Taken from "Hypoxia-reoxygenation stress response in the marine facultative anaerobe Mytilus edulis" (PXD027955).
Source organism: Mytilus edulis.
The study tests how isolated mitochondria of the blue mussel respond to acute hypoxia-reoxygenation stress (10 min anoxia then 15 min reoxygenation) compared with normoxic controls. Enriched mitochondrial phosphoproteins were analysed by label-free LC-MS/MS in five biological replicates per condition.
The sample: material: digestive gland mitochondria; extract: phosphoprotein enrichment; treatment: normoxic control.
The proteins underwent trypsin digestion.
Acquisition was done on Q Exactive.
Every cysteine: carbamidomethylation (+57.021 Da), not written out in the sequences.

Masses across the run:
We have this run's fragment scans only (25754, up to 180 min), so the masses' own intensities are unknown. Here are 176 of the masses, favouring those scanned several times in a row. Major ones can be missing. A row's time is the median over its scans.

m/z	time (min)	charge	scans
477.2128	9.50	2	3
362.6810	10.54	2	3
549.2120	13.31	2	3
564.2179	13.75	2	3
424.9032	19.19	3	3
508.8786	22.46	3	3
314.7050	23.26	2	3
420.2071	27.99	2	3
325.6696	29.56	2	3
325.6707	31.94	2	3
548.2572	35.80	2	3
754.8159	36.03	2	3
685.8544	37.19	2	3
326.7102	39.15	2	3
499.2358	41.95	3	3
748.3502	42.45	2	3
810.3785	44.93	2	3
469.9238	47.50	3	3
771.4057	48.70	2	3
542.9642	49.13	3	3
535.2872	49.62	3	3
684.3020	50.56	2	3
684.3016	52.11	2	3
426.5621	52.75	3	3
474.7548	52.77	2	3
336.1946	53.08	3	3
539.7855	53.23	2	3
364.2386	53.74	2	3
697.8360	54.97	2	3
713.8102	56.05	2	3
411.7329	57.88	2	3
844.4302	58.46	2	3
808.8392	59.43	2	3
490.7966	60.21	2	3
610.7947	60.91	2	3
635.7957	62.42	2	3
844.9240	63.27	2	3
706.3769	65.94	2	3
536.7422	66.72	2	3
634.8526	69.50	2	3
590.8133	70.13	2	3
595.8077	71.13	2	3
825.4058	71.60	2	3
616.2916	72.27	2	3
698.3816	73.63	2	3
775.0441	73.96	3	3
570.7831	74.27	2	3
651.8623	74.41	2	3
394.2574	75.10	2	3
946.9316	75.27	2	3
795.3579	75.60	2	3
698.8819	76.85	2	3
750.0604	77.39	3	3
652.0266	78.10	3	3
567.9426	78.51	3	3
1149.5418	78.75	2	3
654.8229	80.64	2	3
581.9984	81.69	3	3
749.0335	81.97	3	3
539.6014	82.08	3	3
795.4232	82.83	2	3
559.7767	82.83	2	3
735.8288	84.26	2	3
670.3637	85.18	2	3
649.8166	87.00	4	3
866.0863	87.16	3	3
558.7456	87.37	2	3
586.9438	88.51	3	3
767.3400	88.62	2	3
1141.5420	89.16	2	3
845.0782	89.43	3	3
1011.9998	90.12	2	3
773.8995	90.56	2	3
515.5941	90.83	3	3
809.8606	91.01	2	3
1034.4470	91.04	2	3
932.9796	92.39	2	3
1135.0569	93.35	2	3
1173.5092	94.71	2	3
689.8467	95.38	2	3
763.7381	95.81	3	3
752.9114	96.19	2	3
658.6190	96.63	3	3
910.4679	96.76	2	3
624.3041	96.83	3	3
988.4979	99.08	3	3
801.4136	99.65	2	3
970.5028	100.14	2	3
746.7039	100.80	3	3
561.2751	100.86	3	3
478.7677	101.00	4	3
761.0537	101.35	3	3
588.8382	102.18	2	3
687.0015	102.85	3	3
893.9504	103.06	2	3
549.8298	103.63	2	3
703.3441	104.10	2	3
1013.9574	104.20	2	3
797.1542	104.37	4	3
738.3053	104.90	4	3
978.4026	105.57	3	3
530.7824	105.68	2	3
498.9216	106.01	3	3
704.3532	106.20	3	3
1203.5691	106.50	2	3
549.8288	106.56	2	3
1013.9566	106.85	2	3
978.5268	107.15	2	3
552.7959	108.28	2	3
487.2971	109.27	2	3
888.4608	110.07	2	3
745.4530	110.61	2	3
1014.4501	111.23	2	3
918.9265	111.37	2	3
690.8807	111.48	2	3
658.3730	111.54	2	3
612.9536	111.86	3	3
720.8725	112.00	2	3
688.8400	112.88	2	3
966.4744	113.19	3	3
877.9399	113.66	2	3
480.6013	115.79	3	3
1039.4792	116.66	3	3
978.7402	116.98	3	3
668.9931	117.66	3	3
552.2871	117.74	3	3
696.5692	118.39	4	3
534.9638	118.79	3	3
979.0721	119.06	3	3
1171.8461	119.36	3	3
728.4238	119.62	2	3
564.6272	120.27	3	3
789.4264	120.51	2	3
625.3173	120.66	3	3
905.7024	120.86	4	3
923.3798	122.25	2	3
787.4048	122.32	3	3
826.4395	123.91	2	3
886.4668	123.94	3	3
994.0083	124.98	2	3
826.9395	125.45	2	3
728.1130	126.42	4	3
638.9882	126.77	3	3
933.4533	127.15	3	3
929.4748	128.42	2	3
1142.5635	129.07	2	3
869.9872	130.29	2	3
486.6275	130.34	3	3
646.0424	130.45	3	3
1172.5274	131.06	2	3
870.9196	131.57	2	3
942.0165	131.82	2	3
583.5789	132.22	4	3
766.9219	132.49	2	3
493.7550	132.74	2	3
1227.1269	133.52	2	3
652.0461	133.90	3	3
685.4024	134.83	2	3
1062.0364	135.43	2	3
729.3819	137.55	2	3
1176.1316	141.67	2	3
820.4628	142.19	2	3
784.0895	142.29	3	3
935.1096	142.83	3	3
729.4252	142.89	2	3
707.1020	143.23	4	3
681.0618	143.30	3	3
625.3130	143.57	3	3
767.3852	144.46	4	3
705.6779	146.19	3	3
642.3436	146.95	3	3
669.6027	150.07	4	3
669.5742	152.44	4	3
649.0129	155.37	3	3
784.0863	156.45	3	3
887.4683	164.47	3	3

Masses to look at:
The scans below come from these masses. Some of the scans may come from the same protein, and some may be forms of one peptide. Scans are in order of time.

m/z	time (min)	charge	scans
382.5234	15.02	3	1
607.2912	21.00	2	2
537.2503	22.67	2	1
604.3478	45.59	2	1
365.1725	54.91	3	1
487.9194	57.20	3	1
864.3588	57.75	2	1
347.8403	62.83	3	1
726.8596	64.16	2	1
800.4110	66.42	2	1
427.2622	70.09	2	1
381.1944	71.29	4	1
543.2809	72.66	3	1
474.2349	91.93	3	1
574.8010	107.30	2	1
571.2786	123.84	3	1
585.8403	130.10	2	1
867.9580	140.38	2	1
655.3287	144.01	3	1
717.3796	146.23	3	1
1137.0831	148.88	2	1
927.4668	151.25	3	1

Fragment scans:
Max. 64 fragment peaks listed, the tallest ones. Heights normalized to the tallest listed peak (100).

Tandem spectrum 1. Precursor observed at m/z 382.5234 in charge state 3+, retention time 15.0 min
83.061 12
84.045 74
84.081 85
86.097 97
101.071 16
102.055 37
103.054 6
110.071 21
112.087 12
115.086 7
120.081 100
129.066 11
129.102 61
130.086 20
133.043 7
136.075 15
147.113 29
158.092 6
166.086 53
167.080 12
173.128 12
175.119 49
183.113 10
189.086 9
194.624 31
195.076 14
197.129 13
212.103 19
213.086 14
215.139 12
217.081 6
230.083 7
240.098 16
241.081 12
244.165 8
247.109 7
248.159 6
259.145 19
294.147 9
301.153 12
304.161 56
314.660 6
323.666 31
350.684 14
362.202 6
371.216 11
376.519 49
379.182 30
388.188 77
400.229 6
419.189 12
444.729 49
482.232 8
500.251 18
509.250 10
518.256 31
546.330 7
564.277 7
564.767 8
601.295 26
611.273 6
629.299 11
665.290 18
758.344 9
Peptide: QEIEEEGRR (0.99)
Protein: UBX domain-containing protein (MEDL_2534, A0A8S3PSL5)
Assignments: 84.045 [E-H2O immonium], 86.097 [L/I immonium], 101.071 [a1], 102.055 [E immonium], 112.087 [R-NH3 immonium], 158.092 [y1-NH3], 175.119 [y1], 194.624 [y3(2+)], 240.098 [b2-H2O], 241.081 [b2-NH3], 259.145 [y4(2+)], 314.660 [y5-H2O(2+)], 323.666 [y5(2+)], 371.216 [y3-NH3], 376.519 [precursor-H2O(3+)], 379.182 [y6-H2O(2+)], 388.188 [y6(2+)], 444.729 [y7(2+)], 500.251 [y4-NH3], 509.250 [y8(2+)], 629.299 [y5-NH3], 758.344 [y6-NH3]

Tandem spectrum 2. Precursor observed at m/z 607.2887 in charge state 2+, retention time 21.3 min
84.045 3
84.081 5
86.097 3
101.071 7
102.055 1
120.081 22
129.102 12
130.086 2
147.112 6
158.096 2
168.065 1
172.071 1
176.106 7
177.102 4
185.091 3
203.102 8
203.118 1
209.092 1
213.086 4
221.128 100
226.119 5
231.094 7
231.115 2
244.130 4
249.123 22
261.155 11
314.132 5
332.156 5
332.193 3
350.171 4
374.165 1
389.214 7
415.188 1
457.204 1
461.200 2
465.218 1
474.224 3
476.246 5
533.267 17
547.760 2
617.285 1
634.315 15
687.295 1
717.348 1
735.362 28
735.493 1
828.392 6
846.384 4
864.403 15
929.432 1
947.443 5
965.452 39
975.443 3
Peptide: TFTETTGSGANK (0.99)
Protein: Golgi-associated plant pathogenesis-related protein 1 (MEDL_50314, A0A8S3U2W1)
Assignments: 84.045 [E-H2O immonium], 84.081 [K-NH3 immonium], 102.055 [E immonium], 120.081 [F immonium], 129.102 [y1-H2O], 130.086 [y1-NH3], 147.112 [y1], 185.091 [int TT-H2O], 203.102 [int TT], 221.128 [a2], 231.115 [b2-H2O], 244.130 [y2-NH3], 249.123 [b2], 261.155 [y2], 332.193 [y3], 350.171 [b3], 389.214 [y4], 461.200 [b4-H2O], 474.224 [y10-H2O(2+)], 476.246 [y5], 533.267 [y6], 547.760 [y11-H2O(2+)], 617.285 [y7-NH3], 634.315 [y7], 717.348 [y8-H2O], 735.362 [y8], 864.403 [y9], 947.443 [y10-H2O], 965.452 [y10]

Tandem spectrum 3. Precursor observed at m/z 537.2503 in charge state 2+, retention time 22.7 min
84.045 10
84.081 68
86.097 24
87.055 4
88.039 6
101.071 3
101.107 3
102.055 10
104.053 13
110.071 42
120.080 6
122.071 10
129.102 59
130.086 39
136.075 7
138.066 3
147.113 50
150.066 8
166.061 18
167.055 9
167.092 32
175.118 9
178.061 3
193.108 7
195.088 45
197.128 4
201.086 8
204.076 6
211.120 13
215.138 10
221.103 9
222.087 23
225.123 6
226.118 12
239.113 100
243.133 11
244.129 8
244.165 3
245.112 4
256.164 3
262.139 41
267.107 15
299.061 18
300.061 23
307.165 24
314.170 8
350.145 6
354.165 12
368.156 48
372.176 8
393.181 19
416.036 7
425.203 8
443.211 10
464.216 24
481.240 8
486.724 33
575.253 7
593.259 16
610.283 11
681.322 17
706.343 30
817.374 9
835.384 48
Peptide: THEIEAMDK (0.99)
Protein: ACAD10 (MEDL_20494, A0A8S3RDD0)
Assignments: 84.045 [E-H2O immonium], 84.081 [K-NH3 immonium], 86.097 [L/I immonium], 88.039 [D immonium], 101.107 [K immonium], 102.055 [E immonium], 104.053 [M immonium], 110.071 [H immonium], 129.102 [y1-H2O], 130.086 [y1-NH3], 147.113 [y1], 201.086 [int EA], 211.120 [a2], 215.138 [int EI-CO], 221.103 [b2-H2O], 225.123 [int EI-H2O], 239.113 [b2], 243.133 [int EI], 244.129 [y2-H2O], 245.112 [y2-NH3], 262.139 [y2], 267.107 [int HE], 314.170 [int IEA], 350.145 [b3-H2O], 354.165 [int EIE-H2O], 368.156 [b3], 372.176 [int EIE], 393.181 [y3], 443.211 [int EIEA], 464.216 [y4], 481.240 [b4], 486.724 [y8(2+)], 575.253 [y5-H2O], 593.259 [y5], 610.283 [b5], 681.322 [b6], 706.343 [y6], 817.374 [y7-H2O], 835.384 [y7]

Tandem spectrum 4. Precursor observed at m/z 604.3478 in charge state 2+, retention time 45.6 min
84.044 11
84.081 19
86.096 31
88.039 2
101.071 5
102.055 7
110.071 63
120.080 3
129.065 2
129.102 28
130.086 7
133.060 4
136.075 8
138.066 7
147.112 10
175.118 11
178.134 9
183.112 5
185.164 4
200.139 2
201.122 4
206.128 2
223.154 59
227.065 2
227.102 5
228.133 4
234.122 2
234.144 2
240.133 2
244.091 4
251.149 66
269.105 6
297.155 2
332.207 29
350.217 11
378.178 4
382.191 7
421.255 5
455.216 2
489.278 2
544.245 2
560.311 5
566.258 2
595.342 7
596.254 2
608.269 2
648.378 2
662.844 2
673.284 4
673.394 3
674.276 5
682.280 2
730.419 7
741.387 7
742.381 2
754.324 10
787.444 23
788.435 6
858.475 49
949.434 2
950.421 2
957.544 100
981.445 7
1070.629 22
Peptide: HLVAGGIAGAVSR (0.99)
Protein: SLC25A23S (MEDL_18831, A0A8S3RCR9)
Assignments: 86.096 [L/I immonium], 101.071 [int AG-CO], 110.071 [H immonium], 129.065 [int AG], 175.118 [y1], 223.154 [a2], 228.133 [int VAG], 251.149 [b2], 332.207 [b3-H2O], 350.217 [b3], 421.255 [b4], 489.278 [y5], 560.311 [y6], 595.342 [precursor-H2O(2+)], 648.378 [b7], 673.394 [y7], 730.419 [y8], 787.444 [y9], 858.475 [y10], 957.544 [y11], 1070.629 [y12]

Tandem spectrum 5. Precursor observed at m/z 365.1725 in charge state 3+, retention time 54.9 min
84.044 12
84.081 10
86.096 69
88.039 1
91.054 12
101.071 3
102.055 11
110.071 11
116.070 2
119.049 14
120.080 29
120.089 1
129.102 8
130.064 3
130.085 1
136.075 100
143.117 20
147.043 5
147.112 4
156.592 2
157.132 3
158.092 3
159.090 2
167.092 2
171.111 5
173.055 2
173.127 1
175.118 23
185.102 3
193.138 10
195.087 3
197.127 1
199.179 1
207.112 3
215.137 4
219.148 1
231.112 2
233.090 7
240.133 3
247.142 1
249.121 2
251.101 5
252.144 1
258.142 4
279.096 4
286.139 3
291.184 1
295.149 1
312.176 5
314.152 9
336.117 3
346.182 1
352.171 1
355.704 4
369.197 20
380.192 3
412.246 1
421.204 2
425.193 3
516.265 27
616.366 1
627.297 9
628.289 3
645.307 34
Peptide: YDGIEFGHR (0.99)
Protein: Glutamyl-tRNA(Gln) amidotransferase subunit A, mitochondrial (MEDL_17256, A0A8S3R6D2)
Assignments: 84.044 [E-H2O immonium], 86.096 [L/I immonium], 88.039 [D immonium], 102.055 [E immonium], 110.071 [H immonium], 120.080 [F immonium], 136.075 [Y immonium], 143.117 [int GI-CO], 156.592 [y2(2+)], 158.092 [y1-NH3], 167.092 [int GH-CO], 171.111 [int GI], 173.055 [int DG], 175.118 [y1], 185.102 [y3(2+)], 195.087 [int GH], 251.101 [a2], 279.096 [b2], 286.139 [int DGI], 295.149 [y2-NH3], 312.176 [y2], 314.152 [y5-H2O(2+)], 336.117 [b3], 352.171 [y3-NH3], 369.197 [y3], 516.265 [y4], 627.297 [y5-H2O], 645.307 [y5]

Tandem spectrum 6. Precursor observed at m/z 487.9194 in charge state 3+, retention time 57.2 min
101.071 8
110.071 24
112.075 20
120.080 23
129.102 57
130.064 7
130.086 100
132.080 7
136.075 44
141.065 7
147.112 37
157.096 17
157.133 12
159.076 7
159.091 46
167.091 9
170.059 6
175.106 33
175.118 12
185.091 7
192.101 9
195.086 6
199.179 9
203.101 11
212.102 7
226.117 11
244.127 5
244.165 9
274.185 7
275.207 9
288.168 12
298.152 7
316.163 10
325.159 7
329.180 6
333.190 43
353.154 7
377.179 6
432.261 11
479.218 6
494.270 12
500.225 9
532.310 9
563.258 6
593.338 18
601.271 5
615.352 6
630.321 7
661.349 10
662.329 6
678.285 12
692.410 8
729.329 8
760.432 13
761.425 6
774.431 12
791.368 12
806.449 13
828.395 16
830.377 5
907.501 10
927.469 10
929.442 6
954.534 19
Peptide: TTGTGHFTQVVWK (0.99)
Protein: Golgi-associated plant pathogenesis-related protein 1 (MEDL_50314, A0A8S3U2W1)
Assignments: 101.071 [Q immonium], 110.071 [H immonium], 120.080 [F immonium], 129.102 [y1-H2O], 130.086 [y1-NH3], 141.065 [int TG-H2O], 147.112 [y1], 159.076 [int TG], 159.091 [W immonium], 167.091 [int GH-CO], 175.106 [a2], 185.091 [b2-H2O], 195.086 [int GH], 203.101 [b2], 316.163 [y2-NH3], 329.180 [int TQV], 333.190 [y2], 353.154 [int GTGH], 377.179 [int FTQ], 432.261 [y3], 630.321 [y11(2+)], 760.432 [y6], 907.501 [y7]

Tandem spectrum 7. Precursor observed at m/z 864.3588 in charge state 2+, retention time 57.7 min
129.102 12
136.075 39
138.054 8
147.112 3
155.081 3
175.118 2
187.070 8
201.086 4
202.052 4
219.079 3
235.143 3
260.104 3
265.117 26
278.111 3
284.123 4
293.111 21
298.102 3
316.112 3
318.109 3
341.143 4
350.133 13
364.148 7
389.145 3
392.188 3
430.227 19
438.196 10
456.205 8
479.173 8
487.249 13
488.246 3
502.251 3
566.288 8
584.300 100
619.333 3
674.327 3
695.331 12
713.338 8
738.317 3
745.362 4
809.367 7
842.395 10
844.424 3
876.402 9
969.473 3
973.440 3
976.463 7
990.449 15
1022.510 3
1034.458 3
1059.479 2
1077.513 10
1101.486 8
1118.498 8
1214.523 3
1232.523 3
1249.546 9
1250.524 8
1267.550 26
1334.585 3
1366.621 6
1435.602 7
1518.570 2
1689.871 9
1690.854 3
Peptide: YEGEMQNYEPGPGEK (0.90)
Protein: HMGB2 (MEDL_46497, A0A8S3TJG9)
Assignments: 129.102 [y1-H2O], 136.075 [Y immonium], 147.112 [y1], 155.081 [int PG], 187.070 [int EG], 260.104 [int MQ], 265.117 [a2], 278.111 [int NY], 284.123 [int EPG], 293.111 [b2], 298.102 [int EGE-H2O], 316.112 [int EGE], 318.109 [int GEM], 341.143 [int GPGE], 350.133 [b3], 389.145 [int EMQ], 430.227 [y4], 438.196 [int PGPGE], 479.173 [b4], 487.249 [y5], 566.288 [y6-H2O], 584.300 [y6], 695.331 [y7-H2O], 713.338 [y7], 876.402 [y8], 990.449 [y9], 1101.486 [y10-NH3], 1118.498 [y10], 1232.523 [y11-NH3], 1249.546 [y11], 1435.602 [y13]

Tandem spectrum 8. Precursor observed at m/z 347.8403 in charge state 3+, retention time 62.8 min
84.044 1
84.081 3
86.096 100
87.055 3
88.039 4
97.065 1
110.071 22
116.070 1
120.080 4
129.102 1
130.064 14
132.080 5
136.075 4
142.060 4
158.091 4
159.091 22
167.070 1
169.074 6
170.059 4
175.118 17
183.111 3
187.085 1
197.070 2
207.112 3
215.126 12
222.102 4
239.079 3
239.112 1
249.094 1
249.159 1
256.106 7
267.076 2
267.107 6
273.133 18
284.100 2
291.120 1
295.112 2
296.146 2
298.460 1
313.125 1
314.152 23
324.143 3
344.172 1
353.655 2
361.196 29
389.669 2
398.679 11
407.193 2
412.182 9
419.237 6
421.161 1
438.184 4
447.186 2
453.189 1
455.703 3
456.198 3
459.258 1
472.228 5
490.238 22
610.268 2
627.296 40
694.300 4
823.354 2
Peptide: INWHEWR isolated at M+1 (0.99)
Protein: SLC25A23S (MEDL_18831, A0A8S3RCR9)
Assignments: 84.044 [E-H2O immonium], 86.096 [L/I immonium], 87.055 [N immonium], 110.071 [H immonium], 158.091 [y1-NH3], 159.091 [W immonium], 175.118 [y1], 239.112 [int HE-CO], 249.094 [int HE-H2O], 267.107 [int HE], 314.152 [y4(2+)], 324.143 [int WH], 344.172 [y2-NH3], 361.196 [y2], 398.679 [y5-NH3(2+)], 407.193 [y5(2+)], 438.184 [int NWH], 453.189 [int WHE], 455.703 [y6-NH3(2+)], 472.228 [y3-H2O], 490.238 [y3], 610.268 [y4-NH3], 627.296 [y4]

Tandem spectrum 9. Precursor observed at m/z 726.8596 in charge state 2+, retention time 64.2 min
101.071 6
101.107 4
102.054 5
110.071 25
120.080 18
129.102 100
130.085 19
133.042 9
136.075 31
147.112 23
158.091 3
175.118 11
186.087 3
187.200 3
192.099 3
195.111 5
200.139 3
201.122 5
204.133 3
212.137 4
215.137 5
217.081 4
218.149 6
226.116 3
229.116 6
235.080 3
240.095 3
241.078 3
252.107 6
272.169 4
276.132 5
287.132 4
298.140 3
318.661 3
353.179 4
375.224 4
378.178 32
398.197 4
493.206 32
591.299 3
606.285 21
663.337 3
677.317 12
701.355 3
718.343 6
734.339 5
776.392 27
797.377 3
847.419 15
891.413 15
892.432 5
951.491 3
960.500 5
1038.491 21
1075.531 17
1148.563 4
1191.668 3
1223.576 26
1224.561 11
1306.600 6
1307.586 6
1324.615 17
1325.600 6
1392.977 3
Peptide: KTGQFDGIIDCAK (0.99)
Protein: SLC25A23S (MEDL_18831, A0A8S3RCR9)
Assignments: 101.071 [Q immonium], 101.107 [a1], 120.080 [F immonium], 129.102 [y1-H2O], 130.085 [y1-NH3], 133.042 [C(cam) immonium], 147.112 [y1], 158.091 [int GQ-CO], 186.087 [int GQ], 200.139 [y2-H2O], 201.122 [y2-NH3], 212.137 [b2-H2O], 218.149 [y2], 229.116 [int ID], 276.132 [int QF], 287.132 [int TGQ], 378.178 [y3], 398.197 [b4-NH3], 493.206 [y4], 606.285 [y5], 677.317 [b6], 701.355 [y6-H2O], 718.343 [precursor-NH3(2+)], 734.339 [b7], 776.392 [y7], 847.419 [b8], 891.413 [y8], 960.500 [b9], 1038.491 [y9], 1075.531 [b10], 1223.576 [y11], 1306.600 [b12], 1307.586 [y12-NH3], 1324.615 [y12]

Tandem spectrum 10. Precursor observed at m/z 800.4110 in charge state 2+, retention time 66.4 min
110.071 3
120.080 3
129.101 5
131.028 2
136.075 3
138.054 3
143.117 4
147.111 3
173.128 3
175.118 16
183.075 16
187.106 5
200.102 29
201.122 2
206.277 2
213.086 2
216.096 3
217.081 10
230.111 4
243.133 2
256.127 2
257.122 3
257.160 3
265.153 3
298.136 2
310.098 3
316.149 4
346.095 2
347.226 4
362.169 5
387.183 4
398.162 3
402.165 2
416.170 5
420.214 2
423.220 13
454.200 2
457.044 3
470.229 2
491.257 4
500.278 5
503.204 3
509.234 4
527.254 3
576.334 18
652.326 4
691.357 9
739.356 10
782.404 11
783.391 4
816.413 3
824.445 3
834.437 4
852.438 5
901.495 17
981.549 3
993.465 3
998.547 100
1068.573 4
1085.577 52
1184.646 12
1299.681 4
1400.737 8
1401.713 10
Peptide: AQTDVSPPLDTQSIK (0.99)
Protein: UBX domain-containing protein (MEDL_2534, A0A8S3PSL5)
Assignments: 129.101 [y1-H2O], 147.111 [y1], 173.128 [int SI-CO], 183.075 [b2-NH3], 187.106 [int VS], 200.102 [b2], 201.122 [int SI], 216.096 [int QS], 217.081 [int TD], 230.111 [int QT], 298.136 [int TDV-H2O], 316.149 [int TDV], 347.226 [y3], 398.162 [b4-H2O], 416.170 [b4], 423.220 [int PPLD], 576.334 [y5], 652.326 [int PPLDTQ], 691.357 [y6], 901.495 [y8], 998.547 [y9], 1085.577 [y10], 1184.646 [y11], 1299.681 [y12]

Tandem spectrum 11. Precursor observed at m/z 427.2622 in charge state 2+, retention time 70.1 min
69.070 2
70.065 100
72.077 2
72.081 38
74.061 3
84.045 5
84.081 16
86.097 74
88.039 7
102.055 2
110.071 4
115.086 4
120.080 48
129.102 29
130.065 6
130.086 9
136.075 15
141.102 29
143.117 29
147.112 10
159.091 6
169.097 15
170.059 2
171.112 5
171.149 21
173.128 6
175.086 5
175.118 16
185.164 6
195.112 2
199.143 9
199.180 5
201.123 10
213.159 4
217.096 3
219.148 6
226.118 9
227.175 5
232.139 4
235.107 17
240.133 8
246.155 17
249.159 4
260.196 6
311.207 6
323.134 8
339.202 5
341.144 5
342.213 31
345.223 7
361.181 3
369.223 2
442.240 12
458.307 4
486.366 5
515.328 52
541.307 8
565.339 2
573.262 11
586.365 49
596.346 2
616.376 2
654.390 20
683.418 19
Peptide: GLPAGLIGR (0.90)
Protein: ACAD10 (MEDL_20494, A0A8S3RDD0)
Assignments: 70.065 [P immonium], 86.097 [L/I immonium], 141.102 [int PA-CO], 143.117 [a2], 169.097 [int PA], 171.112 [b2], 175.118 [y1], 199.180 [int LI-CO], 226.118 [int PAG], 227.175 [int LI], 232.139 [y2], 311.207 [a4], 339.202 [b4], 342.213 [y7(2+)], 345.223 [y3], 458.307 [y4], 515.328 [y5], 586.365 [y6], 683.418 [y7]

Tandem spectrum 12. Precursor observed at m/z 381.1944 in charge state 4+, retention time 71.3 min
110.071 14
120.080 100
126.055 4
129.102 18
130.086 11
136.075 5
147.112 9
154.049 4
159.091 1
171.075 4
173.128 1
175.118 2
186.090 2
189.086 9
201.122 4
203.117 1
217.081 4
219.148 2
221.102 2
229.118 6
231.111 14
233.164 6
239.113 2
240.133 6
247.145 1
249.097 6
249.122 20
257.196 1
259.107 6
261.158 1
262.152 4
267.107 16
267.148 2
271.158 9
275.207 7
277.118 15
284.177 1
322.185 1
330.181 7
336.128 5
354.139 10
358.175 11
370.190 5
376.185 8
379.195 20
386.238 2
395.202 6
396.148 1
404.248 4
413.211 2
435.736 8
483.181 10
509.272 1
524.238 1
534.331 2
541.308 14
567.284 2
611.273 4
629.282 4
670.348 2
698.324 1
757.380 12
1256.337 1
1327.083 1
Peptide: EFVEFISEHEKK (0.99)
Protein: SLC25A23S (MEDL_18831, A0A8S3RCR9)
Assignments: 110.071 [H immonium], 120.080 [F immonium], 129.102 [y1-H2O], 130.086 [y1-NH3], 147.112 [y1], 173.128 [int IS-CO], 189.086 [int SE-CO], 201.122 [int IS], 217.081 [int SE], 219.148 [int FV-CO], 229.118 [int VE], 233.164 [int FI-CO], 239.113 [int EH-CO], 247.145 [int FV], 249.097 [int EH-H2O], 249.122 [a2], 257.196 [y2-H2O], 259.107 [b2-H2O], 261.158 [int FI], 262.152 [y4-H2O(2+)], 267.107 [int EH], 271.158 [y4(2+)], 275.207 [y2], 277.118 [b2], 336.128 [int SEH-H2O], 354.139 [int SEH], 358.175 [b3-H2O], 370.190 [y6-H2O(2+)], 376.185 [b3], 379.195 [y6(2+)], 386.238 [y3-H2O], 395.202 [int HEK], 396.148 [int EHE], 404.248 [y3], 435.736 [y7(2+)], 483.181 [int SEHE], 509.272 [y8(2+)], 541.308 [y4], 670.348 [y5], 757.380 [y6]

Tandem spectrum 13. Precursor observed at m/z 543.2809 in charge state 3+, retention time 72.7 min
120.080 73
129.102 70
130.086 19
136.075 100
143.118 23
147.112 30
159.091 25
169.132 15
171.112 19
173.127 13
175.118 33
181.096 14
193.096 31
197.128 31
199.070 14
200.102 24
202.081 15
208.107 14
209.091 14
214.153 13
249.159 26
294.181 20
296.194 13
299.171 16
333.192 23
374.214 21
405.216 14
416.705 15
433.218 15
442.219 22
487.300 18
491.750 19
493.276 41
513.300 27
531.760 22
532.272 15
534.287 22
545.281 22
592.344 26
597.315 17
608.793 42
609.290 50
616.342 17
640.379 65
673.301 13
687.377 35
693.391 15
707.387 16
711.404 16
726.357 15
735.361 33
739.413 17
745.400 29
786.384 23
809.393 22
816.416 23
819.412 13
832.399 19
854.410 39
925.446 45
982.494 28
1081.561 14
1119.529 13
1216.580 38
Peptide: VAQLPGHAQEFFQR (0.99)
Protein: SLC25A23S (MEDL_18831, A0A8S3RCR9)
Assignments: 120.080 [F immonium], 143.118 [a2], 171.112 [b2], 175.118 [y1], 299.171 [b3], 433.218 [y3-NH3], 531.760 [y8(2+)], 597.315 [y4], 608.793 [y10(2+)], 609.290 [y10(2+) isotope], 726.357 [y5], 854.410 [y6], 925.446 [y7], 1119.529 [y9], 1216.580 [y10]
Likely co-fragmented peptide: KAEALPTVEAELAQR (3+, m/z 542.63): 374.214 [y3], 487.300 [y4], 513.300 [b5], 616.342 [y5], 687.377 [y6], 711.404 [b7], 816.416 [y7]

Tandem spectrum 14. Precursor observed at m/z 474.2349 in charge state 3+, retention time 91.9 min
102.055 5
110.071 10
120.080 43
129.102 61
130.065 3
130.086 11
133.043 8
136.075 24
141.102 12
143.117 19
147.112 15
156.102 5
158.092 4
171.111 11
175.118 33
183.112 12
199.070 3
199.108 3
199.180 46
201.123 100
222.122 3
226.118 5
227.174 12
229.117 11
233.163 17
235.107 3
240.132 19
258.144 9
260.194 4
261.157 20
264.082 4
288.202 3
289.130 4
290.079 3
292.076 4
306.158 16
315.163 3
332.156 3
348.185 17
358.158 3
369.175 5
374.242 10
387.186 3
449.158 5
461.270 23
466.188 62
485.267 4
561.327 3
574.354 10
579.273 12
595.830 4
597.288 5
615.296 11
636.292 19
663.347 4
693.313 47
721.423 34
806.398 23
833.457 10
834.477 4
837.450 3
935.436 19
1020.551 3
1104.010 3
Peptide: DLEKELGGLCMR (0.99)
Protein: ACAD10 (MEDL_20494, A0A8S3RDD0)
Assignments: 102.055 [E immonium], 133.043 [C(cam) immonium], 143.117 [int LG-CO], 158.092 [y1-NH3], 171.111 [int LG], 175.118 [y1], 201.123 [a2], 229.117 [b2], 240.132 [int EK-H2O], 258.144 [int EK], 264.082 [int CM-CO], 289.130 [y2-NH3], 292.076 [int CM], 306.158 [y2], 358.158 [b3], 369.175 [int EKE-H2O], 387.186 [int EKE], 449.158 [y3-NH3], 466.188 [y3], 579.273 [y4], 597.288 [b5-H2O], 615.296 [b5], 636.292 [y5], 693.313 [y6], 806.398 [y7], 935.436 [y8]

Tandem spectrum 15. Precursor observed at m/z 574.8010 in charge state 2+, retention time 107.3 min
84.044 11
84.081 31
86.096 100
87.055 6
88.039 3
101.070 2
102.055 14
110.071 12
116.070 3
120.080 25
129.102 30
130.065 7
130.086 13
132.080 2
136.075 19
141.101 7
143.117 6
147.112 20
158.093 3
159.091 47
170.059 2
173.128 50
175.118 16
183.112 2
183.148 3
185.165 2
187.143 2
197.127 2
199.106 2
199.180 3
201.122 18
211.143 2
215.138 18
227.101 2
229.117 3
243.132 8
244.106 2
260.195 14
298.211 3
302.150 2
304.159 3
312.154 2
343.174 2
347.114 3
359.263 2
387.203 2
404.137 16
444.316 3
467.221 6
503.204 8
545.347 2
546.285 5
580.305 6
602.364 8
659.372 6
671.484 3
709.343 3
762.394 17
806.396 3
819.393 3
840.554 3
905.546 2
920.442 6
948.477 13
Peptide: SLWCGWVIK (0.99)
Protein: NAPEPLD (MEDL_52831, A0A8S3U3L8)
Assignments: 84.081 [K-NH3 immonium], 86.096 [L/I immonium], 129.102 [y1-H2O], 130.086 [y1-NH3], 147.112 [y1], 159.091 [W immonium], 173.128 [a2], 183.112 [b2-H2O], 201.122 [b2], 244.106 [int GW], 260.195 [y2], 343.174 [int GWV], 347.114 [int WC], 359.263 [y3], 387.203 [b3], 404.137 [int WCG], 503.204 [int CGWV], 545.347 [y4], 602.364 [y5], 762.394 [y6], 948.477 [y7]

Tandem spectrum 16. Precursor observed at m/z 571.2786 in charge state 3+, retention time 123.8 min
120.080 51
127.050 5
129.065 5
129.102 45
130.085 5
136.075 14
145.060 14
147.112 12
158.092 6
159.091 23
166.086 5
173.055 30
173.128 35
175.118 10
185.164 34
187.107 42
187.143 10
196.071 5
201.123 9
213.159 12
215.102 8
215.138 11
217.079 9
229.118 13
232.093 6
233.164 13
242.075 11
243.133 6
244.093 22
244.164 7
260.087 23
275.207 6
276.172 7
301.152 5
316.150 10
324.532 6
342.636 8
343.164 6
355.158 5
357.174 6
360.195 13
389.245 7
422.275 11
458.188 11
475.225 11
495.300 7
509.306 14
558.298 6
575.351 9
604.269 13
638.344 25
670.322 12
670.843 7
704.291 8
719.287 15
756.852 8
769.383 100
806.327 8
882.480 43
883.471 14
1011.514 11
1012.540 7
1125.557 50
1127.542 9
Peptide: DGSIDVNEIMESFKK (0.99)
Protein: SLC25A23S (MEDL_18831, A0A8S3RCR9)
Assignments: 120.080 [F immonium], 129.102 [y1-H2O], 130.085 [y1-NH3], 145.060 [a2], 147.112 [y1], 173.055 [b2], 173.128 [int SI-CO], 187.107 [int DV-CO], 201.123 [int SI], 215.102 [int DV], 215.138 [int EI-CO], 217.079 [int ES], 229.118 [int ID], 232.093 [a3], 242.075 [b3-H2O], 243.133 [int EI], 244.093 [int NE], 260.087 [b3], 275.207 [y2], 276.172 [int FK], 316.150 [int SID], 355.158 [b4-H2O], 357.174 [int NEI], 422.275 [y3], 458.188 [int DVNE], 509.306 [y4], 638.344 [y5], 769.383 [y6], 882.480 [y7], 1011.514 [y8], 1125.557 [y9]

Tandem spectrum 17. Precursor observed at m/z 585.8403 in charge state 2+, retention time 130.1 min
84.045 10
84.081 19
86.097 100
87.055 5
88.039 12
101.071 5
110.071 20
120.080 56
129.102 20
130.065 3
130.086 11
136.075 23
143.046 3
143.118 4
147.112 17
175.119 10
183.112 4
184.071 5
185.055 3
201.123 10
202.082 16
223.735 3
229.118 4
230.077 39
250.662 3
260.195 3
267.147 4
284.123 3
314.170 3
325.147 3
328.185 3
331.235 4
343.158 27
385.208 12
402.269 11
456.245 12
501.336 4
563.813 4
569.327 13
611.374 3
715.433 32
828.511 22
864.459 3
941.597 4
Peptide: NDLLDVVAAIK (0.99)
Protein: P-type Cu(+) transporter (MEDL_5641, A0A8S3Q6R1)
Assignments: 84.081 [K-NH3 immonium], 86.097 [L/I immonium], 87.055 [a1], 88.039 [D immonium], 129.102 [y1-H2O], 130.086 [y1-NH3], 147.112 [y1], 201.123 [int DL-CO], 202.082 [a2], 229.118 [int DL], 230.077 [b2], 260.195 [y2], 314.170 [int DVV], 325.147 [b3-H2O], 328.185 [int LDV], 331.235 [y3], 343.158 [b3], 385.208 [int DVVA], 402.269 [y4], 456.245 [b4], 501.336 [y5], 715.433 [y7], 828.511 [y8], 941.597 [y9]

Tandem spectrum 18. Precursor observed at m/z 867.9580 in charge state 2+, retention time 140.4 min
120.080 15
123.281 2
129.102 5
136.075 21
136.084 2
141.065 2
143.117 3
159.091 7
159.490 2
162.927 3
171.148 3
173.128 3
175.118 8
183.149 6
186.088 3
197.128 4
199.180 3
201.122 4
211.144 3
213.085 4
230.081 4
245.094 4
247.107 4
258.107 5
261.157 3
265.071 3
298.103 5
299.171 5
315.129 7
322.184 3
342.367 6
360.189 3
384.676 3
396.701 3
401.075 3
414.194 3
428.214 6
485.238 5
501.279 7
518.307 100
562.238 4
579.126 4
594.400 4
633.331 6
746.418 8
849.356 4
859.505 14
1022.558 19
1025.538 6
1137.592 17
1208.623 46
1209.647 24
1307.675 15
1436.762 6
Peptide: IGQEVADYLLDPVFR (0.99)
Protein: Protoporphyrinogen oxidase (MEDL_20438, A0A8S3RGI0)
Assignments: 120.080 [F immonium], 136.075 [Y immonium], 143.117 [a2], 175.118 [y1], 186.088 [int GQ], 197.128 [int PV], 213.085 [int DP], 258.107 [int QE], 299.171 [b3], 315.129 [int GQE], 322.184 [y2], 414.194 [int GQEV], 428.214 [b4], 501.279 [y4-NH3], 518.307 [y4], 633.331 [y5], 746.418 [y6], 859.505 [y7], 1022.558 [y8], 1137.592 [y9], 1208.623 [y10], 1307.675 [y11], 1436.762 [y12]

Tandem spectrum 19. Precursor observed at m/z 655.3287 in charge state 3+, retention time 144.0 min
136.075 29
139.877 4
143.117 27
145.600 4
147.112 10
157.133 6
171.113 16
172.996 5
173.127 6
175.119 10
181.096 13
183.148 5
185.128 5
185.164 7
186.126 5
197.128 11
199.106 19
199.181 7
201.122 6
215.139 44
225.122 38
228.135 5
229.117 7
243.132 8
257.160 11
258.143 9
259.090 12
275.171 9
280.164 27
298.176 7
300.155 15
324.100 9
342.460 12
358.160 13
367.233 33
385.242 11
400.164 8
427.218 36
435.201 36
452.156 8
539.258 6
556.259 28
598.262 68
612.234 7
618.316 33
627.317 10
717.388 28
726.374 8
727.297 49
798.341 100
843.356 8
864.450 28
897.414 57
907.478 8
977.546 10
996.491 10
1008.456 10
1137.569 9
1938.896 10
Peptide: ELGIPTVEEVVAEYCQK (0.99)
Protein: ACAD10 (MEDL_20494, A0A8S3RDD0)
Assignments: 136.075 [Y immonium], 143.117 [int LG-CO], 147.112 [y1], 171.113 [int LG], 173.127 [int TV-CO], 181.096 [int PT-H2O], 199.106 [int PT], 201.122 [int TV], 215.139 [a2], 225.122 [b2-H2O], 229.117 [int VE], 243.132 [b2], 257.160 [y2-H2O], 258.143 [y2-NH3], 259.090 [int EE], 275.171 [y2], 280.164 [int PTV-H2O], 298.176 [int PTV], 300.155 [b3], 324.100 [int YC], 358.160 [int VEE], 427.218 [int PTVE], 435.201 [y3], 452.156 [int YCQ], 556.259 [int PTVEE], 598.262 [y4], 727.297 [y5], 798.341 [y6], 897.414 [y7], 996.491 [y8]

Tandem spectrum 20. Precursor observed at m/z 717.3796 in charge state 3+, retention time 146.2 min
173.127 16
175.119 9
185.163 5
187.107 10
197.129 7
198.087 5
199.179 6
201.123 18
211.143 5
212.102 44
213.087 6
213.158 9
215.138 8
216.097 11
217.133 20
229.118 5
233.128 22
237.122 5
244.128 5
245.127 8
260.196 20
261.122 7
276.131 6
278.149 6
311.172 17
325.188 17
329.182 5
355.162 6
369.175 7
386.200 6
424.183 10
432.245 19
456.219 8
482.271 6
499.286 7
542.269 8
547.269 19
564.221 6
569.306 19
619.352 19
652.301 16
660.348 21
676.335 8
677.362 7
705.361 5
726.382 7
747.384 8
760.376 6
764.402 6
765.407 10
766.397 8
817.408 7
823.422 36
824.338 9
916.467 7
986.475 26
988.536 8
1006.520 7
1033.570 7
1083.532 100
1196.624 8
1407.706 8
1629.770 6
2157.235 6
Peptide: NTLGLPFPNLPYYIDGDIK (0.99)
Protein: glutathione transferase (MEDL_24430, A0A8S3RPS8)
Assignments: 197.129 [int TL-H2O], 198.087 [b2-H2O], 201.123 [int ID-CO], 211.143 [int LP], 212.102 [int PN], 215.138 [int TL], 216.097 [b2], 217.133 [int PF-CO], 229.118 [int ID], 233.128 [int PY-CO], 245.127 [int PF], 260.196 [y2], 261.122 [int PY], 311.172 [b3-H2O], 325.188 [int PNL], 329.182 [b3], 369.175 [b4-NH3], 386.200 [b4], 424.183 [int PYY], 432.245 [y4], 456.219 [int PFPN], 499.286 [b5], 542.269 [y9(2+)], 547.269 [y5], 569.306 [int PFPNL], 660.348 [y6], 726.382 [b7-NH3], 817.408 [y14-H2O(2+)], 823.422 [y7], 986.475 [y8], 1083.532 [y9], 1196.624 [y10], 1407.706 [y12]

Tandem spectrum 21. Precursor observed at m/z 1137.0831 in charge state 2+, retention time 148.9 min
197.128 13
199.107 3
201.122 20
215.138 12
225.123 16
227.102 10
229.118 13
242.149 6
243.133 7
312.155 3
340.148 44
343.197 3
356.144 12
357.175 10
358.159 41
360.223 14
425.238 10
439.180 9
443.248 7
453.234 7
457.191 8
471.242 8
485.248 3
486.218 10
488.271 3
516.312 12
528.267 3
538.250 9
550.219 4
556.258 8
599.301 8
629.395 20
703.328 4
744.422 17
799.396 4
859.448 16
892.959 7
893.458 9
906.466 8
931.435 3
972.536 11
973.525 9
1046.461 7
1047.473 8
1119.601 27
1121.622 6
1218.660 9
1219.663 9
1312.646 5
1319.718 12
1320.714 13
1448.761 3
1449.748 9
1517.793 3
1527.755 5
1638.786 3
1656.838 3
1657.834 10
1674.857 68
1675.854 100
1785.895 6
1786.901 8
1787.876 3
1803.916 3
Peptide: ELDLQPEETVFLDDLGVNVK (0.99)
Protein: ACAD10 (MEDL_20494, A0A8S3RDD0)
Assignments: 199.107 [int PE-CO], 201.122 [int TV], 215.138 [a2], 225.123 [b2-H2O], 227.102 [int PE], 229.118 [int LD], 242.149 [int LQ], 243.133 [b2], 340.148 [b3-H2O], 343.197 [y3-NH3], 356.144 [int PEE], 357.175 [int DLQ], 358.159 [b3], 360.223 [y3], 443.248 [a4], 453.234 [b4-H2O], 457.191 [int PEET], 471.242 [b4], 516.312 [y5], 556.258 [int PEETV], 599.301 [b5], 629.395 [y6], 703.328 [int PEETVF], 744.422 [y7], 859.448 [y8], 892.959 [y16-H2O(2+)], 893.458 [y16-H2O(2+) isotope], 972.536 [y9], 1119.601 [y10], 1218.660 [y11], 1219.663 [y11 isotope], 1319.718 [y12], 1320.714 [y12 isotope], 1448.761 [y13], 1656.838 [y15-H2O], 1657.834 [y15-NH3], 1674.857 [y15], 1675.854 [y15 isotope], 1785.895 [y16-NH3], 1786.901 [y16-NH3 isotope]

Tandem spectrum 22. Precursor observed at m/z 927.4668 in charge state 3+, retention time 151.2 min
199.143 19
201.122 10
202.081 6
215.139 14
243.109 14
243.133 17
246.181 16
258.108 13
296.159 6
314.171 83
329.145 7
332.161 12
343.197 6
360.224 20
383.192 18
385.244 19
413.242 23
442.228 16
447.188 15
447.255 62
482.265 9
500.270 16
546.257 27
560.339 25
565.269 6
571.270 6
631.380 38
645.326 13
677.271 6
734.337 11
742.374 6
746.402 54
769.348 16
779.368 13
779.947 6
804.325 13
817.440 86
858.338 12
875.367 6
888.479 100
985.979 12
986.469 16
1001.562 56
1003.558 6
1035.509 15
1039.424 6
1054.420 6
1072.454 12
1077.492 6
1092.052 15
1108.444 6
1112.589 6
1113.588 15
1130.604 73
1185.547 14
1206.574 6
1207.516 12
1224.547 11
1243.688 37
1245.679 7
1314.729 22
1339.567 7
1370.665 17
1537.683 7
Peptide: VVDVSYGGENGFNQAIELAADALSNVK (0.99)
Protein: Eukaryotic peptide chain release factor subunit 1 (MEDL_37556, A0A8S3STS9)
Assignments: 199.143 [b2], 201.122 [int LS], 202.081 [int SN], 215.139 [int IE-CO], 243.109 [int NQ], 243.133 [int IE], 246.181 [y2], 258.108 [int AAD], 296.159 [b3-H2O], 314.171 [b3], 329.145 [int AADA], 343.197 [y3-NH3], 360.224 [y3], 385.244 [a4], 413.242 [b4], 442.228 [int QAIE], 447.255 [y4], 482.265 [b5-H2O], 500.270 [b5], 560.339 [y5], 631.380 [y6], 645.326 [b6-H2O], 746.402 [y7], 817.440 [y8], 888.479 [y9], 1001.562 [y10], 1077.492 [b11], 1112.589 [y11-H2O], 1113.588 [y11-NH3], 1130.604 [y11], 1207.516 [b12-NH3], 1224.547 [b12], 1243.688 [y12], 1314.729 [y13], 1537.683 [b15]

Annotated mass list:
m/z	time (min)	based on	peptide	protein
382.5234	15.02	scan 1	QEIEEEGRR	UBX domain-containing protein (A0A8S3PSL5)
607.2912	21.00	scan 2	TFTETTGSGANK	Golgi-associated plant pathogenesis-related protein 1 (A0A8S3U2W1)
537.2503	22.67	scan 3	THEIEAMDK	ACAD10 (A0A8S3RDD0)
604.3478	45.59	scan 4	HLVAGGIAGAVSR	SLC25A23S (A0A8S3RCR9)
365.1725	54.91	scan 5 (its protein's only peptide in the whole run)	YDGIEFGHR	Glutamyl-tRNA(Gln) amidotransferase subunit A, mitochondrial (A0A8S3R6D2) (rests on one peptide)
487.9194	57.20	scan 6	TTGTGHFTQVVWK	Golgi-associated plant pathogenesis-related protein 1 (A0A8S3U2W1)
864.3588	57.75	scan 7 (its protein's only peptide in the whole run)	YEGEMQNYEPGPGEK	HMGB2 (A0A8S3TJG9) (rests on one peptide)
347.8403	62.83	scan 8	INWHEWR isolated at M+1	SLC25A23S (A0A8S3RCR9)
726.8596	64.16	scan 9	KTGQFDGIIDCAK	SLC25A23S (A0A8S3RCR9)
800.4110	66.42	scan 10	AQTDVSPPLDTQSIK	UBX domain-containing protein (A0A8S3PSL5)
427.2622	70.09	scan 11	GLPAGLIGR	ACAD10 (A0A8S3RDD0)
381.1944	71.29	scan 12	EFVEFISEHEKK	SLC25A23S (A0A8S3RCR9)
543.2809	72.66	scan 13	VAQLPGHAQEFFQR	SLC25A23S (A0A8S3RCR9)
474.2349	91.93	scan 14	DLEKELGGLCMR	ACAD10 (A0A8S3RDD0)
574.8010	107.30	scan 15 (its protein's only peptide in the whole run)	SLWCGWVIK	NAPEPLD (A0A8S3U3L8) (rests on one peptide)
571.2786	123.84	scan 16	DGSIDVNEIMESFKK	SLC25A23S (A0A8S3RCR9)
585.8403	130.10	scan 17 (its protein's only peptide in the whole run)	NDLLDVVAAIK	P-type Cu(+) transporter (A0A8S3Q6R1) (rests on one peptide)
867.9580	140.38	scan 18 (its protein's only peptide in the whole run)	IGQEVADYLLDPVFR	Protoporphyrinogen oxidase (A0A8S3RGI0) (rests on one peptide)
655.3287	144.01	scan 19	ELGIPTVEEVVAEYCQK	ACAD10 (A0A8S3RDD0)
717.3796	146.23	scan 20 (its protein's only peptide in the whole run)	NTLGLPFPNLPYYIDGDIK	glutathione transferase (A0A8S3RPS8) (rests on one peptide)
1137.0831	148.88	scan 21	ELDLQPEETVFLDDLGVNVK	ACAD10 (A0A8S3RDD0)
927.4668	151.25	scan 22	VVDVSYGGENGFNQAIELAADALSNVK	Eukaryotic peptide chain release factor subunit 1 (A0A8S3STS9)

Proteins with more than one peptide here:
- Scans 1 and 10: 2 peptides of UBX domain-containing protein (MEDL_2534, A0A8S3PSL5). These scans cover residues 116-130 and 187-195 of its 273 residues.
- Scans 2 and 6: 2 peptides of Golgi-associated plant pathogenesis-related protein 1 (MEDL_50314, A0A8S3U2W1). These scans cover residues 225-236 and 422-434 of its 476 residues.
- Scans 3, 11, 14, 19 and 21: 5 peptides of ACAD10 (MEDL_20494, A0A8S3RDD0). These scans cover residues 65-73, 131-150, 171-182, 366-374 and 454-470 of its 555 residues.
- Scans 4, 8, 9, 12, 13 and 16: 6 peptides of SLC25A23S (MEDL_18831, A0A8S3RCR9). These scans cover residues 48-61, 74-85, 98-112, 138-144, 194-206 and 317-329 of its 468 residues.